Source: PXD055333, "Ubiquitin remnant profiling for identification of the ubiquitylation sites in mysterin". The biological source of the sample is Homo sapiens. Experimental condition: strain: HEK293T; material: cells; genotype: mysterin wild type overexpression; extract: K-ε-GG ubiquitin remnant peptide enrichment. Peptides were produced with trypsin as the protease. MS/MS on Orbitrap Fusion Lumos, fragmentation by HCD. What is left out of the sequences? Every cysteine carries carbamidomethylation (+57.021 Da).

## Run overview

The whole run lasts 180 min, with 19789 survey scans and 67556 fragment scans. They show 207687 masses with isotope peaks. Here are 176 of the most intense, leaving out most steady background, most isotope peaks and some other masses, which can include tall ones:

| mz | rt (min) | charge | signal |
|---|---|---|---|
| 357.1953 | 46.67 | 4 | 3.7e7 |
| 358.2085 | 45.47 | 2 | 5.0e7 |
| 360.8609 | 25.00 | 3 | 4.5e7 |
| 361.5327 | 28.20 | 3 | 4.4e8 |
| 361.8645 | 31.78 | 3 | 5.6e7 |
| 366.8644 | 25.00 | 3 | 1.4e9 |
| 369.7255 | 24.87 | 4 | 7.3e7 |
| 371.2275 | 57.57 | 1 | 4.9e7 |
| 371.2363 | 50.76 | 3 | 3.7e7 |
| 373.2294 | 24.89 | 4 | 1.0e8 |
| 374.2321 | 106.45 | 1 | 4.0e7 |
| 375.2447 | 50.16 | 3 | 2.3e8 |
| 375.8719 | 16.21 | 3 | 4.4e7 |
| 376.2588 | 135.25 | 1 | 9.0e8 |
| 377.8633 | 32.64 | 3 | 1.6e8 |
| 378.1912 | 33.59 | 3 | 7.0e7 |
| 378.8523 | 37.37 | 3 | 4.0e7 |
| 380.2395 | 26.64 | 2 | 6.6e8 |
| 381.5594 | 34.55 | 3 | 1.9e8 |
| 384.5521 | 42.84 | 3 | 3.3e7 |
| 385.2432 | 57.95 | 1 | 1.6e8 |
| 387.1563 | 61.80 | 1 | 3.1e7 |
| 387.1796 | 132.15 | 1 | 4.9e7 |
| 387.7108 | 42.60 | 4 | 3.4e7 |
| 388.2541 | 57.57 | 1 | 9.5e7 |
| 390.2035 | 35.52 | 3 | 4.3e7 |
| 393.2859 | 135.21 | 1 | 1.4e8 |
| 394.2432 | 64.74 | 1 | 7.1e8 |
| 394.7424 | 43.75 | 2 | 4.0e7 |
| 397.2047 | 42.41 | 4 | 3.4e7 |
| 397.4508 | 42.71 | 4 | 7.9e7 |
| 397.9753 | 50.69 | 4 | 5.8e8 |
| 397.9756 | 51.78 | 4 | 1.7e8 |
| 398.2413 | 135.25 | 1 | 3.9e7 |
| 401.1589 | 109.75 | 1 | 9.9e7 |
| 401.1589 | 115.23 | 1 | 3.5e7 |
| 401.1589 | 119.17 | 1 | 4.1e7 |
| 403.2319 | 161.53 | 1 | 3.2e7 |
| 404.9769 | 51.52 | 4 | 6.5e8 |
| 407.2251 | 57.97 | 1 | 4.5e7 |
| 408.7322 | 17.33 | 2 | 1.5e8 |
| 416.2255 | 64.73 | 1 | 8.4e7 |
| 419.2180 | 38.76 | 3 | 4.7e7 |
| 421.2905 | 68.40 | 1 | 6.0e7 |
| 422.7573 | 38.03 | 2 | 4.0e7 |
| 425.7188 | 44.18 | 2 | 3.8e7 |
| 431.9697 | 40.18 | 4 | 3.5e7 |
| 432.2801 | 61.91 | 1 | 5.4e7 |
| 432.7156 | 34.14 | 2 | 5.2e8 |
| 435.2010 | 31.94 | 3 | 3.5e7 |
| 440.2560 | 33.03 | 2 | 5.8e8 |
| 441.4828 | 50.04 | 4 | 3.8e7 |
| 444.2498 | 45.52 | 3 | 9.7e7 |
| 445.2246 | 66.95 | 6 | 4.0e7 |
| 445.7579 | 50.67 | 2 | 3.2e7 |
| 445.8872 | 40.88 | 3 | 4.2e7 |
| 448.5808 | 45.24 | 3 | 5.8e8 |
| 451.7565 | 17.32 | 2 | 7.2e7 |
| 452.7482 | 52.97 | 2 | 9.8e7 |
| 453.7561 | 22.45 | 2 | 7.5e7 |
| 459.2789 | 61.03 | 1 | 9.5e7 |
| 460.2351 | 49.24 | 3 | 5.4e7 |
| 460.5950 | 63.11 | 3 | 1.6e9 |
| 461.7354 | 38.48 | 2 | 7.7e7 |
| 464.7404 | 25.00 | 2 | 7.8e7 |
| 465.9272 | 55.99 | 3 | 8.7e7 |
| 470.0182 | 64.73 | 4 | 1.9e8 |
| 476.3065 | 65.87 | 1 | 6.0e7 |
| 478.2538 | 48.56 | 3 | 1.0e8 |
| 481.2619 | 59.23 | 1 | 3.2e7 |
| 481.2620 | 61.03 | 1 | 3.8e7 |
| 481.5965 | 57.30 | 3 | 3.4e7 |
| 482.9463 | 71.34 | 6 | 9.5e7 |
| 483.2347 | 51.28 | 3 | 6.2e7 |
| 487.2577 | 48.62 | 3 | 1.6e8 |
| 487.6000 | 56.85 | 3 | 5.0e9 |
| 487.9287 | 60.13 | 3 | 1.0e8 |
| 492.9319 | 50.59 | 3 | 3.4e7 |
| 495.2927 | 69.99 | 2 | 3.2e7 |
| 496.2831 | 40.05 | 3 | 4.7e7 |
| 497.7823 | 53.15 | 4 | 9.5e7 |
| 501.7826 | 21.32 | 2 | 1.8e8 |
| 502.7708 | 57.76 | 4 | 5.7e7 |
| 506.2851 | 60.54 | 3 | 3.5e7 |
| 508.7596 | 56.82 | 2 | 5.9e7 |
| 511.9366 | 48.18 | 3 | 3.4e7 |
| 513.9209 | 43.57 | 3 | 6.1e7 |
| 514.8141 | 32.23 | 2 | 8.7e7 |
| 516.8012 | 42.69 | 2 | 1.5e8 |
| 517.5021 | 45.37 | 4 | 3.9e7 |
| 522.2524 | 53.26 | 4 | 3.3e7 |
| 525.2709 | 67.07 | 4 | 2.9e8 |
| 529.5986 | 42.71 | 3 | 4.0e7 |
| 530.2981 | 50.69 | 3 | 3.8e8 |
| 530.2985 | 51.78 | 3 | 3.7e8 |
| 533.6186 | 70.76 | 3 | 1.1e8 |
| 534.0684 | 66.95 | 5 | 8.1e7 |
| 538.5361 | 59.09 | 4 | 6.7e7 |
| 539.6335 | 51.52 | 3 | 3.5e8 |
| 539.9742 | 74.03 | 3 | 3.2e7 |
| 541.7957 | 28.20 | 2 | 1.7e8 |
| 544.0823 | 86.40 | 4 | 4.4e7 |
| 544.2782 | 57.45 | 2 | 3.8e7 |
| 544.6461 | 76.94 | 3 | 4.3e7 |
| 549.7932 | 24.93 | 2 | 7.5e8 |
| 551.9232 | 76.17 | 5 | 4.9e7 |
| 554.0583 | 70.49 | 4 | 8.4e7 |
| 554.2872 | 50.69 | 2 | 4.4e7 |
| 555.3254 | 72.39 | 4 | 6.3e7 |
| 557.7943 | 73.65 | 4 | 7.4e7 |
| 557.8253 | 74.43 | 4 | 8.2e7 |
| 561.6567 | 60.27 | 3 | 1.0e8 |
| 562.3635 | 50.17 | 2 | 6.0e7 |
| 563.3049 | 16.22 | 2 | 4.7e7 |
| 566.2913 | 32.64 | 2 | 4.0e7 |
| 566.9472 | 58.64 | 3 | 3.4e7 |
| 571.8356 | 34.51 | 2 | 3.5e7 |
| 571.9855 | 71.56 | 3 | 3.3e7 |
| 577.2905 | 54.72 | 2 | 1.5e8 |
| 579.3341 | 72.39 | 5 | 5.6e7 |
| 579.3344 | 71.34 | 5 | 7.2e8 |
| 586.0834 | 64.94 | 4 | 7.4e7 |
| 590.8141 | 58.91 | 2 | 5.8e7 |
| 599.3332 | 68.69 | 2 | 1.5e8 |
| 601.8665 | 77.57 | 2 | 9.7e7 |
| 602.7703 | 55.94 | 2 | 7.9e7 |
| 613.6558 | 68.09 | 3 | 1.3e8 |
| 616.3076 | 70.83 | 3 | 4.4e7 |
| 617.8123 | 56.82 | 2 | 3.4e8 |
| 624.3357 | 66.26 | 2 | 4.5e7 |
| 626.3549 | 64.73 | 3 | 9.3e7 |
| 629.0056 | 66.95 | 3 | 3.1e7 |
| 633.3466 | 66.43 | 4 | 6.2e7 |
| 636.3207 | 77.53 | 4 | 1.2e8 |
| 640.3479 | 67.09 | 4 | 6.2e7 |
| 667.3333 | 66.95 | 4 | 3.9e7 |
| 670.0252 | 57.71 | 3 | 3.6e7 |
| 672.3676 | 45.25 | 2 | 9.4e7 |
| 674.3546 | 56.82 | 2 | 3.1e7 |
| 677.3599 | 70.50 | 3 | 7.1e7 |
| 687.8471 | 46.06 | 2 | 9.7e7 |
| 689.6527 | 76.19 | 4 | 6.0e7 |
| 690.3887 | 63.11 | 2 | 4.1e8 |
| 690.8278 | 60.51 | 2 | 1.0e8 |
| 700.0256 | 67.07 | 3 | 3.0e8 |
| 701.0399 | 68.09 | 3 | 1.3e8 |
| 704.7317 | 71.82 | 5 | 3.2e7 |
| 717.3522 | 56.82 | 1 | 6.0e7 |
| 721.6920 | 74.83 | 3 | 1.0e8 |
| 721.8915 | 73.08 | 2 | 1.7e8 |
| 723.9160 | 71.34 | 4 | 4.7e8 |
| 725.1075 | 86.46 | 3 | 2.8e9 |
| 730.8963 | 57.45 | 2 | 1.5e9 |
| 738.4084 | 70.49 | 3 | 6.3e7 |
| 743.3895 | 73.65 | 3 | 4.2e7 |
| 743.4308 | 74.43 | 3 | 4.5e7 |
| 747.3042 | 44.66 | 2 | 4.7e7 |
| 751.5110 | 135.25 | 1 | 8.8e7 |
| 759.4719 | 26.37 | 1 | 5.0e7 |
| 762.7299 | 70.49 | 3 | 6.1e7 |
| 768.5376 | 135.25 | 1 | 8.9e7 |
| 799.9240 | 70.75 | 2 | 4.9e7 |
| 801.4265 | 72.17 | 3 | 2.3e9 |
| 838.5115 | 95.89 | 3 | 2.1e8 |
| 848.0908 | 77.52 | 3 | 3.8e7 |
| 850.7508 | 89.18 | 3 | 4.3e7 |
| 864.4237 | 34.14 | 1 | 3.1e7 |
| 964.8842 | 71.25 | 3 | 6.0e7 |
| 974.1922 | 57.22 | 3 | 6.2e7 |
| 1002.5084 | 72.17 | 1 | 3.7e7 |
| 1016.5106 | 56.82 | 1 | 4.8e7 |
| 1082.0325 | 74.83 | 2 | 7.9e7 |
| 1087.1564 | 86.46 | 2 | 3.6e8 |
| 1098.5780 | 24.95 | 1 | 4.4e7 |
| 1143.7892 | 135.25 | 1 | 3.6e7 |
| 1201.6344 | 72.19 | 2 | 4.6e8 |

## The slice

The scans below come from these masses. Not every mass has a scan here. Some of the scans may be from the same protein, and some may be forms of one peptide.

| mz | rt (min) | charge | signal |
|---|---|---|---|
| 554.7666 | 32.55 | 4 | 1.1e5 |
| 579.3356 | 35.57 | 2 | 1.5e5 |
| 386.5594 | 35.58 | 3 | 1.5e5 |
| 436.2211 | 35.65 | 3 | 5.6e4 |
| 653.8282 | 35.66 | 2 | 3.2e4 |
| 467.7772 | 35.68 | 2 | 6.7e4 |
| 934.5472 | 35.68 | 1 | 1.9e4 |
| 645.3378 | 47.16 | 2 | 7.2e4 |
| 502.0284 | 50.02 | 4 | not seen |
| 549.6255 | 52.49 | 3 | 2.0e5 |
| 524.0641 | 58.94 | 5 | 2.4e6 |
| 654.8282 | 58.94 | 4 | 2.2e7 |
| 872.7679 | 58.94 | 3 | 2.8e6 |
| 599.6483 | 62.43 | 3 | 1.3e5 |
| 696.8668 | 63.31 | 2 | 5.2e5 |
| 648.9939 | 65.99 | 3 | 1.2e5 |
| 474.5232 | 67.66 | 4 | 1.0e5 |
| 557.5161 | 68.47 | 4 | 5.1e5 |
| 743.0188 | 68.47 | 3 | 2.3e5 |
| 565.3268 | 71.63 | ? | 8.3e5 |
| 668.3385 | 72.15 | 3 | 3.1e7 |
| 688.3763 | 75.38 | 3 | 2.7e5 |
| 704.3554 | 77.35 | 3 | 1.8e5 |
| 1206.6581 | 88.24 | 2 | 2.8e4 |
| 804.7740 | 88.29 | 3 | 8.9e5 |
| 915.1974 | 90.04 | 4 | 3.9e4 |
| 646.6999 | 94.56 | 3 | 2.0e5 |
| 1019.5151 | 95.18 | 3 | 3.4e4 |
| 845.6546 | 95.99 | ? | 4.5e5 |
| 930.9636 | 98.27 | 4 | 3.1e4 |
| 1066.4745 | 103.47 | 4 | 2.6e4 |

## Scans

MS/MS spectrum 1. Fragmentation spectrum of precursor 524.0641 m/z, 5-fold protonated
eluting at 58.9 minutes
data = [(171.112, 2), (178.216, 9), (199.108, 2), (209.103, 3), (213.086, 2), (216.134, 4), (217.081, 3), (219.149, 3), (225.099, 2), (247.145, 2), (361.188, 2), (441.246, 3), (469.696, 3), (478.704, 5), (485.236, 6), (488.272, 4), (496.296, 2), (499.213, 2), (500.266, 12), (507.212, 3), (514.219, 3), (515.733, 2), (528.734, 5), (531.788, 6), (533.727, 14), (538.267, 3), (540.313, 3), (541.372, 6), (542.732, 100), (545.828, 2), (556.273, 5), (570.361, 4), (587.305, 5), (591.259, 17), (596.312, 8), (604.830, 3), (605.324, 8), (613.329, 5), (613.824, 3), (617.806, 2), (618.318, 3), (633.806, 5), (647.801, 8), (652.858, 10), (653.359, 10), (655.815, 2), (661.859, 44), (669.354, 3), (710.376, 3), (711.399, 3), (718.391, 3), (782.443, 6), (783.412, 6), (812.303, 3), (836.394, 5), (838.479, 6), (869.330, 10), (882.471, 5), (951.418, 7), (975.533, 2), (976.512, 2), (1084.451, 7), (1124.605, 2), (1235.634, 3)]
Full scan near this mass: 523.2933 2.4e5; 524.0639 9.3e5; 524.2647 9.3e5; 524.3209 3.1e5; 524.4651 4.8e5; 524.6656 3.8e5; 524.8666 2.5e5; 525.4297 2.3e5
Leading candidate: SKTEDHEEAGPLPTK[GG]VNLAHSEI (secure)
Matched peaks: 199.108: b(2)-NH3; 209.103: int AH; 216.134: b(2); 217.081: int SE; 225.099: int HS; 441.246: int PTK[GG]; 469.696: b(8)-H2O++; 478.704: b(8)++; 485.236: y(4); 514.219: b(9)++; 533.727: b(10)-H2O++; 538.267: y(5)-H2O; 540.313: int PTK[GG]V; 542.732: b(10)++; 556.273: y(5); 591.259: b(11)++; 613.329: y(10)++; 647.801: b(12)++; 652.858: y(11)-H2O++; 653.359: y(11)-H2O++ 13C; 661.859: y(11)++; 669.354: y(6); 718.391: y(12)++; 783.412: y(7); 882.471: y(8); 1084.451: b(10); 1124.605: y(9)

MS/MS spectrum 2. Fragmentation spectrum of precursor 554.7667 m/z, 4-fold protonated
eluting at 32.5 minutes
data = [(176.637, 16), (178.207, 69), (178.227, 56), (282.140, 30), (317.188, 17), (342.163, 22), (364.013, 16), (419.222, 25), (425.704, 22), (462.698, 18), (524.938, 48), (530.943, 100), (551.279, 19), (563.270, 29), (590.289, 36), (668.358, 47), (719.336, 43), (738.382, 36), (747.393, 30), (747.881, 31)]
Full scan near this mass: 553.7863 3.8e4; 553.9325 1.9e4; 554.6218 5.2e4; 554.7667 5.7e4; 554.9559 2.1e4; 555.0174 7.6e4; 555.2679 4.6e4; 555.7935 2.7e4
Leading candidate: DRPGHVSQK[GG]YSQEGNSGQK (uncertain)
Matched peaks: 282.140: b(5)++; 419.222: y(4); 551.279: b(9)-H2O++; 563.270: b(5); 590.289: y(6); 719.336: y(7)

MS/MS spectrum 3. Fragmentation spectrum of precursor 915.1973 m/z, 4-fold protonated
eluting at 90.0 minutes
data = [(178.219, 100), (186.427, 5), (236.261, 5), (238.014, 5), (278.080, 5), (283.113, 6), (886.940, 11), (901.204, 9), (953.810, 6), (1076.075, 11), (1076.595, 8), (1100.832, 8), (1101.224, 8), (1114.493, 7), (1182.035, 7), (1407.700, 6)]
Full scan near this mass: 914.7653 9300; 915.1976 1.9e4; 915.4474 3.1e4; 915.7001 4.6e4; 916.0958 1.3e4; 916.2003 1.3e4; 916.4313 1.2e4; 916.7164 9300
Leading candidate: no confident match

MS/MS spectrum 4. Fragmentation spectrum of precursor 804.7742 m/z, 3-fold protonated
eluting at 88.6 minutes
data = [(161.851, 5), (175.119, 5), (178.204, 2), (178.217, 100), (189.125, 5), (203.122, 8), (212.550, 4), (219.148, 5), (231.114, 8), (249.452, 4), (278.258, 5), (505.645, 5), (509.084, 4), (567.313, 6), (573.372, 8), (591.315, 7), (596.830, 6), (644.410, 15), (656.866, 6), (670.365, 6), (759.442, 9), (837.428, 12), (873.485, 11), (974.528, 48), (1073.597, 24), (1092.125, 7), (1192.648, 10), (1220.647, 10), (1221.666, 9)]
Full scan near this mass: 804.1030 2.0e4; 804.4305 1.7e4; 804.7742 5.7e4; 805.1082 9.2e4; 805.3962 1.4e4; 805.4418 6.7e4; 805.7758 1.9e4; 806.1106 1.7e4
Leading candidate: MVINHLEK[GG]LFVTNDAATILR (secure)
Matched peaks: 175.119: y(1); 203.122: a(2); 231.114: b(2); 573.372: y(5); 596.830: b(9)++; 644.410: y(6); 670.365: b(10)++; 759.442: y(7); 837.428: b(7); 873.485: y(8); 974.528: y(9); 1073.597: y(10); 1192.648: b(9)

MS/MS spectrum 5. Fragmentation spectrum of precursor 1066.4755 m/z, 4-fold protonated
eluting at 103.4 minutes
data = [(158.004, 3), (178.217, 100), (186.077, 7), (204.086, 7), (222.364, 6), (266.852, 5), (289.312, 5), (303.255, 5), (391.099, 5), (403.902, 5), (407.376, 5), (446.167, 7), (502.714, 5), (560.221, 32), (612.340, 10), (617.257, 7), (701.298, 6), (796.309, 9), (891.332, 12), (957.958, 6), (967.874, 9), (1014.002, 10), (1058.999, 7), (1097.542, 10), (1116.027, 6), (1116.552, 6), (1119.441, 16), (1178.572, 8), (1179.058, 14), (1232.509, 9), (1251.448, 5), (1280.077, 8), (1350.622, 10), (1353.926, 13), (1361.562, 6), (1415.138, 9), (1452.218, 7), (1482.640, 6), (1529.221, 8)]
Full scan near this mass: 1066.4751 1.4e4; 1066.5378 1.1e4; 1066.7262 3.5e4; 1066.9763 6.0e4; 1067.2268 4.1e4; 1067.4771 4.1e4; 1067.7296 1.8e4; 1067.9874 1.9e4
Leading candidate: no peptide assigned

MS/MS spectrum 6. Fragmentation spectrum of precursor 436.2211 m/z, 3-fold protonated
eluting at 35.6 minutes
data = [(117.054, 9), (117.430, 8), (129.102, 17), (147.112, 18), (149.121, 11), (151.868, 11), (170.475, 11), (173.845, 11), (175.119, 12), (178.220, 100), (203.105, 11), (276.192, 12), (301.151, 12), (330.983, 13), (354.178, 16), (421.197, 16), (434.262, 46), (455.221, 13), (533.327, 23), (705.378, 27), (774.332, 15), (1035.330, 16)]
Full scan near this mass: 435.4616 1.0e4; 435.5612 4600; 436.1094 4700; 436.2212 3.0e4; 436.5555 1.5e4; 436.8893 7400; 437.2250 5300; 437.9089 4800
Leading candidate: K[GG]ETEGDVTSVK (probable)
Matched peaks: 129.102: y(1)-H2O; 147.112: y(1); 354.178: b(2)-H2O; 434.262: y(4); 455.221: b(3)-H2O; 533.327: y(5); 705.378: y(7); 774.332: b(6)

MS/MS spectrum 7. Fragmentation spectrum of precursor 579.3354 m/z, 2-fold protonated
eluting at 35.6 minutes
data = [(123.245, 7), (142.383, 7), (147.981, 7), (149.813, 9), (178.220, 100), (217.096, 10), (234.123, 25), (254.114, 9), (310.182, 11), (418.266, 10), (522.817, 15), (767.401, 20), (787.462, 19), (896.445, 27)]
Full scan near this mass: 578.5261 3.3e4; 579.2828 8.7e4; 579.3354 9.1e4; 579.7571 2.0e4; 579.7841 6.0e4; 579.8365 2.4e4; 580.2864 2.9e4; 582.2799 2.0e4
Leading candidate: K[GG]QQQLSALK (probable)
Matched peaks: 418.266: y(4); 787.462: y(7)

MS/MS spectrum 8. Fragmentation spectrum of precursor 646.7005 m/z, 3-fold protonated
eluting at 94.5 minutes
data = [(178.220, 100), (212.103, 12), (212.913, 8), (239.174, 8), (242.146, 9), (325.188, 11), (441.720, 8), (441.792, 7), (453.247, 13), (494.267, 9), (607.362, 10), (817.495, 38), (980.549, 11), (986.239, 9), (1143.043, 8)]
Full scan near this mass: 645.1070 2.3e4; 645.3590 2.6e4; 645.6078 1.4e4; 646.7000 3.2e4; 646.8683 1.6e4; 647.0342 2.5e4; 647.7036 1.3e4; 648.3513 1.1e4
Leading candidate: LFK[GG]DQLVYPLLAFTR (probable)
Matched peaks: 494.267: y(4); 607.362: y(5); 817.495: y(7); 980.549: y(8)

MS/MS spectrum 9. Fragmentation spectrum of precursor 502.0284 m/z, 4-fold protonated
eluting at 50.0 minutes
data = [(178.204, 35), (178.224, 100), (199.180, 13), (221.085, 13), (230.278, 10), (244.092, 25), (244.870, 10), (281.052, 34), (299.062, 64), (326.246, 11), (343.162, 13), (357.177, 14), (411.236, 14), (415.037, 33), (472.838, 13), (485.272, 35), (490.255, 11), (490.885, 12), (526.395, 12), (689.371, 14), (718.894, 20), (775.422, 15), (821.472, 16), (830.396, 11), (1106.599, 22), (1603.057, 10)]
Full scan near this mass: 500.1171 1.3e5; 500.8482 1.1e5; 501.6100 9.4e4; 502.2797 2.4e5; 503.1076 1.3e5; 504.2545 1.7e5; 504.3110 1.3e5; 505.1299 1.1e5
Leading candidate: VDQIIMAKPAGGPK[GG]PPSGK (probable)
Matched peaks: 343.162: b(3); 485.272: y(5); 718.894: y(14)++; 775.422: y(15)++; 1106.599: y(11)

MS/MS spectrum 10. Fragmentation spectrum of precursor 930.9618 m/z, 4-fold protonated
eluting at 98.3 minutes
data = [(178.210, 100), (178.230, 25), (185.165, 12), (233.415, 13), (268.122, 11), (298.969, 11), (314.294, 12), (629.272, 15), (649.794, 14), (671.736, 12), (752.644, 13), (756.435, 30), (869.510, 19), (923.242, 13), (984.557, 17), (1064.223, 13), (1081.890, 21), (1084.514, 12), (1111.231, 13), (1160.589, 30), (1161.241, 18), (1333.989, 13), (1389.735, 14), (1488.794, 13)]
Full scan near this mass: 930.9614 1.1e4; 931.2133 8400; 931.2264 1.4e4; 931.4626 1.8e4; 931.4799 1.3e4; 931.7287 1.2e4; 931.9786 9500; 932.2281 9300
Leading candidate: VLDEDSDGISPEEHLLSGITDLCLQDLPLK[GG]ER (uncertain)
Matched peaks: 185.165: a(2); 756.435: y(5); 869.510: y(6); 984.557: y(7)

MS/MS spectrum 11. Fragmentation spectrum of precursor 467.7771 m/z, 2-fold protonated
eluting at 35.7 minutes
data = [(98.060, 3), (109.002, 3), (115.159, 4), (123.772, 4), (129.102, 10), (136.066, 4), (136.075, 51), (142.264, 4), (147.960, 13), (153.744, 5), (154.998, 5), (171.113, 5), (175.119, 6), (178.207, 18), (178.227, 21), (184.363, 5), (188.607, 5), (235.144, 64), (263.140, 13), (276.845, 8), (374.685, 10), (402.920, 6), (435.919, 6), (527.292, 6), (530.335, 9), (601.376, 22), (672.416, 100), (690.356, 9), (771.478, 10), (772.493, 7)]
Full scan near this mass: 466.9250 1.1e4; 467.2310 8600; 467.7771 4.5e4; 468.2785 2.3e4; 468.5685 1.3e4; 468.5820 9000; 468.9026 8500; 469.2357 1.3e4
Leading candidate: YVAAK[GG]IR (secure)
Matched peaks: 136.075: Y immonium; 171.113: int VA; 175.119: y(1); 235.144: a(2); 263.140: b(2); 530.335: y(3); 601.376: y(4); 672.416: y(5); 771.478: y(6)

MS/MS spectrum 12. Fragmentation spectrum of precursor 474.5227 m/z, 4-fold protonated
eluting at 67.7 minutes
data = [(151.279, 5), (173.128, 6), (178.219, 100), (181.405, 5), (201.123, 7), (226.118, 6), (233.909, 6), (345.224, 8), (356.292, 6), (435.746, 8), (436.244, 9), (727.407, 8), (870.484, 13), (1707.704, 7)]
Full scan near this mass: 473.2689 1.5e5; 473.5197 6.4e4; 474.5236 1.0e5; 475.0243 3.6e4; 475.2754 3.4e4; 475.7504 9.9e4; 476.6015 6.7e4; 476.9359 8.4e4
Leading candidate: QLSLDINKLPGEK[GG]LGR (uncertain)
Matched peaks: 345.224: y(3); 435.746: y(7)++; 727.407: y(12)++; 870.484: y(7)

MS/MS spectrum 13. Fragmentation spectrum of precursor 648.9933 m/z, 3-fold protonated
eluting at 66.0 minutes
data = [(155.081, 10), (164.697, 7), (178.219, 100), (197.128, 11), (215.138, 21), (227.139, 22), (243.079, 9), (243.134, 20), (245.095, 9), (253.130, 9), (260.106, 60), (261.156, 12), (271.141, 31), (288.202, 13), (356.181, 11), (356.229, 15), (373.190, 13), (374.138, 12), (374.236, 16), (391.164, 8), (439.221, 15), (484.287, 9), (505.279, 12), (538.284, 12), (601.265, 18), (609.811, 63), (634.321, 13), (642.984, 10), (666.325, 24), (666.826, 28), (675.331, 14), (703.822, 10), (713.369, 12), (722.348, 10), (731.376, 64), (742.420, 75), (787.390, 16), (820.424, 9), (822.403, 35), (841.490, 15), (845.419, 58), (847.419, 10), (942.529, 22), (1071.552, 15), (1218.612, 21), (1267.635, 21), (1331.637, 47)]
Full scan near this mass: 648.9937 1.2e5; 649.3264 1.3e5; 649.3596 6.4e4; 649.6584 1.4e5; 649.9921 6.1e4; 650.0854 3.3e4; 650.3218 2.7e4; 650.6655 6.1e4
Leading candidate: ELLEQNPGK[GG]FEELER (probable)
Matched peaks: 215.138: a(2); 243.134: b(2); 609.811: y(9)++; 642.984: p-H2O+++; 666.826: y(10)++; 675.331: y(5); 722.348: y(11)-NH3++; 822.403: y(6); 1218.612: y(9)

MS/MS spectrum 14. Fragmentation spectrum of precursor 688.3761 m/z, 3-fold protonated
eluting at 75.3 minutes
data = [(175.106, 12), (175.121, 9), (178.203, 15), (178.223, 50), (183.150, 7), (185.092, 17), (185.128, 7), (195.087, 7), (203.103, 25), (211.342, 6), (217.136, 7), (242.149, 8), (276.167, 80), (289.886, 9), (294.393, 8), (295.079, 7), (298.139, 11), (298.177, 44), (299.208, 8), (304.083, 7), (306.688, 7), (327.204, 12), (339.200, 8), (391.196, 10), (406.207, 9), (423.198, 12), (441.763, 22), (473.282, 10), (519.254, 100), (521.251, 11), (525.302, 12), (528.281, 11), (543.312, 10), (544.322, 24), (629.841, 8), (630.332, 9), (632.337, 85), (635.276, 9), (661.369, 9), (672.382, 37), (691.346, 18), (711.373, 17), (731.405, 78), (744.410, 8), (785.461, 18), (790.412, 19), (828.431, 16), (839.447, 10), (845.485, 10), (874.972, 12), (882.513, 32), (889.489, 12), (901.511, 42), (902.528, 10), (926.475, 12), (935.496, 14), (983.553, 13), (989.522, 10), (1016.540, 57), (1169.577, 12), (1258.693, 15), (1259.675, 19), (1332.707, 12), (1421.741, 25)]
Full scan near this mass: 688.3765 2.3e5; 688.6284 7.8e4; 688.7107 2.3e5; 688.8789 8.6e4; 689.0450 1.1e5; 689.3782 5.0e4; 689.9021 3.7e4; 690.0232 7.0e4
Leading candidate: not identified

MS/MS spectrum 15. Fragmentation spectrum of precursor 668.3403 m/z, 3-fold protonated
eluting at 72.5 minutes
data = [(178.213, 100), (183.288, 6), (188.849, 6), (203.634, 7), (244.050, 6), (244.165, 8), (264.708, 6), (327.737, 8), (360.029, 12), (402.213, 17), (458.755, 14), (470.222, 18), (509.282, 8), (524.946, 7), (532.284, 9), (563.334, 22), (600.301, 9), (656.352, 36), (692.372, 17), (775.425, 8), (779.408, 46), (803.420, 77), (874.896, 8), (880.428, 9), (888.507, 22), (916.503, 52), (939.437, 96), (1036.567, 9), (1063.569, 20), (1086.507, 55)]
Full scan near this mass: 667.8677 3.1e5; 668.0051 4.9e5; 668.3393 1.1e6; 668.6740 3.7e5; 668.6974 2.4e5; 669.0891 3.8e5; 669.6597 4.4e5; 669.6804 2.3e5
Leading candidate: RPPSAFFLFCSEYRPK as its M+1 isotope (probable)
Matched peaks: 244.165: y(2); 402.213: b(7)++; 458.755: b(8)++; 470.222: y(7)++; 509.282: b(5); 532.284: b(9)++; 563.334: y(4); 600.301: y(9)++; 656.352: b(6); 692.372: y(5); 775.425: a(7); 779.408: y(6); 803.420: b(7); 888.507: a(8); 916.503: b(8); 939.437: y(7); 1063.569: b(9); 1086.507: y(8)

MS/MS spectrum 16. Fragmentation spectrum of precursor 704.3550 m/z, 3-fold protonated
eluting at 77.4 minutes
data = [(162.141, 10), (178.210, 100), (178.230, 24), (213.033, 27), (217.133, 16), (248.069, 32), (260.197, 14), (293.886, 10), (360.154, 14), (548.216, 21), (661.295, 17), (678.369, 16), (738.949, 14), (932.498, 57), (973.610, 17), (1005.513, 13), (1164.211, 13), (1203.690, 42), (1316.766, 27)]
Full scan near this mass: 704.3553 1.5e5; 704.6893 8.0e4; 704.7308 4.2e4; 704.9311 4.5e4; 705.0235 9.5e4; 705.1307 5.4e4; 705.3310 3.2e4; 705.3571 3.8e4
Leading candidate: SCPFDGMITETK[GG]GTVLIK (probable)
Matched peaks: 248.069: b(2); 260.197: y(2); 360.154: int PFD; 548.216: int PFDGM; 932.498: y(16)++; 973.610: y(8); 1203.690: y(10); 1316.766: y(11)

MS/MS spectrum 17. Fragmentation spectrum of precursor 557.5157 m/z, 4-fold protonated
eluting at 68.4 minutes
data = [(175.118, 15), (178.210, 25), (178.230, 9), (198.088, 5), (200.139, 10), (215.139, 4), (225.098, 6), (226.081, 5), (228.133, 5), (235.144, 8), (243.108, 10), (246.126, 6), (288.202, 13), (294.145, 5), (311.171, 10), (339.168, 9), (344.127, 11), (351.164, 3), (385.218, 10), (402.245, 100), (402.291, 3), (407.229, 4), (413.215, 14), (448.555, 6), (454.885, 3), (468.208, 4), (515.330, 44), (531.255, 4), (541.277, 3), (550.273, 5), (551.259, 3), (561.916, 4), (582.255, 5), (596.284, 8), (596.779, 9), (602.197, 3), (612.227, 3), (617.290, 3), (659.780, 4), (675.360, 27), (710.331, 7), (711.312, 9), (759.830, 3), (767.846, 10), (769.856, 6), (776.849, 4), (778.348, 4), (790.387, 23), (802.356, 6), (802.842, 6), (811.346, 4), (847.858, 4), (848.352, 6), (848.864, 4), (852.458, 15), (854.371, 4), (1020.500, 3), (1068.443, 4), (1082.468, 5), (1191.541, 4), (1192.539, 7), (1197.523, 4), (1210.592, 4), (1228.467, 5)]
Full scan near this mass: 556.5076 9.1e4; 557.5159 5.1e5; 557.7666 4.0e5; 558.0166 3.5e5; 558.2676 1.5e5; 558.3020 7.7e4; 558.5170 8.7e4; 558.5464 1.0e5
Leading candidate: QNIEDK[GG]VHMPMDCINIR (probable)
Matched peaks: 175.118: y(1); 200.139: int NI-CO; 225.098: b(2)-H2O; 226.081: b(2)-NH3; 228.133: int NI; 243.108: b(2); 288.202: y(2); 339.168: b(3)-NH3; 344.127: int PMD; 385.218: y(3)-NH3; 402.245: y(3); 468.208: b(4)-NH3; 515.330: y(4); 531.255: b(8)-NH3++; 582.255: b(5)-H2O; 596.284: b(9)-H2O++; 596.779: b(9)-NH3++; 675.360: y(5); 710.331: b(11)-H2O++; 767.846: b(12)-H2O++; 776.849: b(12)++; 790.387: y(6); 847.858: b(13)-H2O++; 848.352: b(13)-NH3++; 1192.539: b(9)-NH3

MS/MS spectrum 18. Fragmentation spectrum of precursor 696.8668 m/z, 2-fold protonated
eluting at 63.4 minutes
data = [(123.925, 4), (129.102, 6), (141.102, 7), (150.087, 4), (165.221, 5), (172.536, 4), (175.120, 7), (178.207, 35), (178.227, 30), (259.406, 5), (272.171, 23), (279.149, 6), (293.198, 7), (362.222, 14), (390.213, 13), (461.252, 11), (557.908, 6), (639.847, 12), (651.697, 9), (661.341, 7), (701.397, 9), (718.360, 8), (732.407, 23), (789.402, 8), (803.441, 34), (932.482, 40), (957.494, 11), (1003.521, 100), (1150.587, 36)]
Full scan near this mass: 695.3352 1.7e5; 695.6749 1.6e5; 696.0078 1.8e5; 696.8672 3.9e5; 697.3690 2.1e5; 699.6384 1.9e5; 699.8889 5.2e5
Leading candidate: K[GG]FAEAFEAIPR (secure)
Matched peaks: 175.120: y(1); 272.171: y(2); 362.222: a(2); 390.213: b(2); 461.252: b(3); 732.407: y(6); 803.441: y(7); 932.482: y(8); 1003.521: y(9); 1150.587: y(10)

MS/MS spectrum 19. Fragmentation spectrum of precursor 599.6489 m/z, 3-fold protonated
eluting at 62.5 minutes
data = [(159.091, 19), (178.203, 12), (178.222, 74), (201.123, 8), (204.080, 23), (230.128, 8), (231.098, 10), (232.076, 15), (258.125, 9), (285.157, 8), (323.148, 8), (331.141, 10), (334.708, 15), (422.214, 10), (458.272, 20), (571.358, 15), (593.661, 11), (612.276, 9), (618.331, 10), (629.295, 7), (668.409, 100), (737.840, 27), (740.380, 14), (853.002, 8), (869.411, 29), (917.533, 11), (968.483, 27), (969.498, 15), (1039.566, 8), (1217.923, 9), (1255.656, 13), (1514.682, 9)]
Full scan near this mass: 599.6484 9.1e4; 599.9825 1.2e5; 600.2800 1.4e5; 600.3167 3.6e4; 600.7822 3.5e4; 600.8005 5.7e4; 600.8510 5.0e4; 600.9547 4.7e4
Leading candidate: WANGLSEEK[GG]PLSVPR (probable)
Matched peaks: 159.091: W immonium; 230.128: a(2); 258.125: b(2); 285.157: int NGL; 334.708: y(6)++; 458.272: y(4); 571.358: y(5); 612.276: b(6)-NH3; 629.295: b(6); 668.409: y(6); 1255.656: y(10)

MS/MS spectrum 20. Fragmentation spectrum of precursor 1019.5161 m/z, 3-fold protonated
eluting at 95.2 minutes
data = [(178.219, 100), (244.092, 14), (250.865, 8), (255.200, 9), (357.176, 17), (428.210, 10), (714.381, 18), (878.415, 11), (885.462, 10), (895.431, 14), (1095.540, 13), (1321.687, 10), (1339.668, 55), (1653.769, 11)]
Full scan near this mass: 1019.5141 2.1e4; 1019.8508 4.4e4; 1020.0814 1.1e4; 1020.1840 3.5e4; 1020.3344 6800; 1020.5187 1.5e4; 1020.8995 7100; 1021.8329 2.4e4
Leading candidate: [Acetyl]-SGGLAPSK[GG]STVYVSNLPFSLTNNDLYR (uncertain)
Matched peaks: 244.092: b(3); 357.176: b(4); 428.210: b(5); 714.381: int PSK[GG]STV; 895.431: y(7); 1095.540: y(9); 1339.668: y(11)

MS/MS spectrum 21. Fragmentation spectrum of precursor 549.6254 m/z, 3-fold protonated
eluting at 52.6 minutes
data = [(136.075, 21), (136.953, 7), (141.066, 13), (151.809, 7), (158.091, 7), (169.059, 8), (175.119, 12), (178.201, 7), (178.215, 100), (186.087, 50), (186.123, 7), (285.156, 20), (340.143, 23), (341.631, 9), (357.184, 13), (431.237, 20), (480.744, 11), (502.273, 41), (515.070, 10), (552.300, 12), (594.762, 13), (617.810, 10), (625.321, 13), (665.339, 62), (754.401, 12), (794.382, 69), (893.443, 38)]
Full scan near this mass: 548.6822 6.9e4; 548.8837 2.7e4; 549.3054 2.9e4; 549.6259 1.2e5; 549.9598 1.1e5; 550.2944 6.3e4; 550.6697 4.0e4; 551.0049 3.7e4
Leading candidate: ANVLNK[GG]VEYAQQR (secure)
Matched peaks: 136.075: Y immonium; 158.091: a(2); 169.059: b(2)-NH3; 175.119: y(1); 186.087: b(2); 285.156: b(3); 431.237: y(3); 502.273: y(4); 625.321: y(9)++; 665.339: y(5); 794.382: y(6); 893.443: y(7)

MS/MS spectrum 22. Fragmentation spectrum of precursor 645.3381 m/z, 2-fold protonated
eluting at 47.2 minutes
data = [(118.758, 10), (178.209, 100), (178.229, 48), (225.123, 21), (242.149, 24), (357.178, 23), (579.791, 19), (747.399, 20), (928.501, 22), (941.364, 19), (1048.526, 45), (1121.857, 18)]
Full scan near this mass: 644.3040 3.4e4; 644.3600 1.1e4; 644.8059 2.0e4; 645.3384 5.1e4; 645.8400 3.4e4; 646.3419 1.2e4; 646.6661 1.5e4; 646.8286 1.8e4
Leading candidate: LQDVSGQLNSTK (probable)
Matched peaks: 225.123: b(2)-NH3; 242.149: b(2); 357.178: b(3); 579.791: y(11)-H2O++; 747.399: y(7); 1048.526: y(10)

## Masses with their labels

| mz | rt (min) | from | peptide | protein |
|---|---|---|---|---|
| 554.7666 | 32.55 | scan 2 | DRPGHVSQK[GG]YSQEGNSGQK (uncertain) | RBM12B, if the peptide is right |
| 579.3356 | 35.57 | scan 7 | K[GG]QQQLSALK | MYH10 |
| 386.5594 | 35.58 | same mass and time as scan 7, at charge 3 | K[GG]QQQLSALK | MYH10 |
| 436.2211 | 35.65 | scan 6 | K[GG]ETEGDVTSVK | CCT8 |
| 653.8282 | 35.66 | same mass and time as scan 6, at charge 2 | K[GG]ETEGDVTSVK | CCT8 |
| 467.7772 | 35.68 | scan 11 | YVAAK[GG]IR | PREPL |
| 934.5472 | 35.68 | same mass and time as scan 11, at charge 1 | YVAAK[GG]IR | PREPL |
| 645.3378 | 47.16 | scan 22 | LQDVSGQLNSTK | BRD2 |
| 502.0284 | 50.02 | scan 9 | VDQIIMAKPAGGPK[GG]PPSGK | CCT8 |
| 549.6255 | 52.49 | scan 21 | ANVLNK[GG]VEYAQQR | TMEM9B |
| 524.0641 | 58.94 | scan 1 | SKTEDHEEAGPLPTK[GG]VNLAHSEI | TMEM59 |
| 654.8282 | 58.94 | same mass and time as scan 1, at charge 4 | SKTEDHEEAGPLPTK[GG]VNLAHSEI | TMEM59 |
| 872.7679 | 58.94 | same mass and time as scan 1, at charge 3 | SKTEDHEEAGPLPTK[GG]VNLAHSEI | TMEM59 |
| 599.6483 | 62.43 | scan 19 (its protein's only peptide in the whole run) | WANGLSEEK[GG]PLSVPR | TMEM161A (rests on one peptide) |
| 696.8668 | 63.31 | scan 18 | K[GG]FAEAFEAIPR | CCT8 |
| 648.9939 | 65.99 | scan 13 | ELLEQNPGK[GG]FEELER | TBC1D10B |
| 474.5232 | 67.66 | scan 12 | QLSLDINKLPGEK[GG]LGR (uncertain) | BRD2 (or a close relative), if the peptide is right |
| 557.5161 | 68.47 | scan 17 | QNIEDK[GG]VHMPMDCINIR | PLEKHB2 |
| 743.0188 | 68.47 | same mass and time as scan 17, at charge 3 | QNIEDK[GG]VHMPMDCINIR | PLEKHB2 |
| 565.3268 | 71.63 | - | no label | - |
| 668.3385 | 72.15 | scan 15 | RPPSAFFLFCSEYRPK as its M+1 isotope | HMGB1 |
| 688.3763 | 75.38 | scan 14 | no label | - |
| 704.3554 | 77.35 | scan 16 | SCPFDGMITETK[GG]GTVLIK | CCT8 |
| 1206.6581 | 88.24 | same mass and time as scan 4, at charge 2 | MVINHLEK[GG]LFVTNDAATILR | CCT8 |
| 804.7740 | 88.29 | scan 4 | MVINHLEK[GG]LFVTNDAATILR | CCT8 |
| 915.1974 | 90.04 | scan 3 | no label | - |
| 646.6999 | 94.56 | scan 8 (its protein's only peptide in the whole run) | LFK[GG]DQLVYPLLAFTR | FBXO7 (rests on one peptide) |
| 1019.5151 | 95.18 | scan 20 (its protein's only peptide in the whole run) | [Acetyl]-SGGLAPSK[GG]STVYVSNLPFSLTNNDLYR (uncertain) | ZCRB1, if the peptide is right (rests on one peptide) |
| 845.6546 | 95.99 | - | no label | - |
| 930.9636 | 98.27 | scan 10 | VLDEDSDGISPEEHLLSGITDLCLQDLPLK[GG]ER (uncertain) | GEN1, if the peptide is right |
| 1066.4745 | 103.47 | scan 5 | no label | - |

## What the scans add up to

- Scans 4, 6, 9, 16 and 18: 5 peptides of T-complex protein 1 subunit theta (CCT8, P50990). These scans cover residues 55-74, 225-235, 243-260, 440-450 and 521-539 of its 548 residues.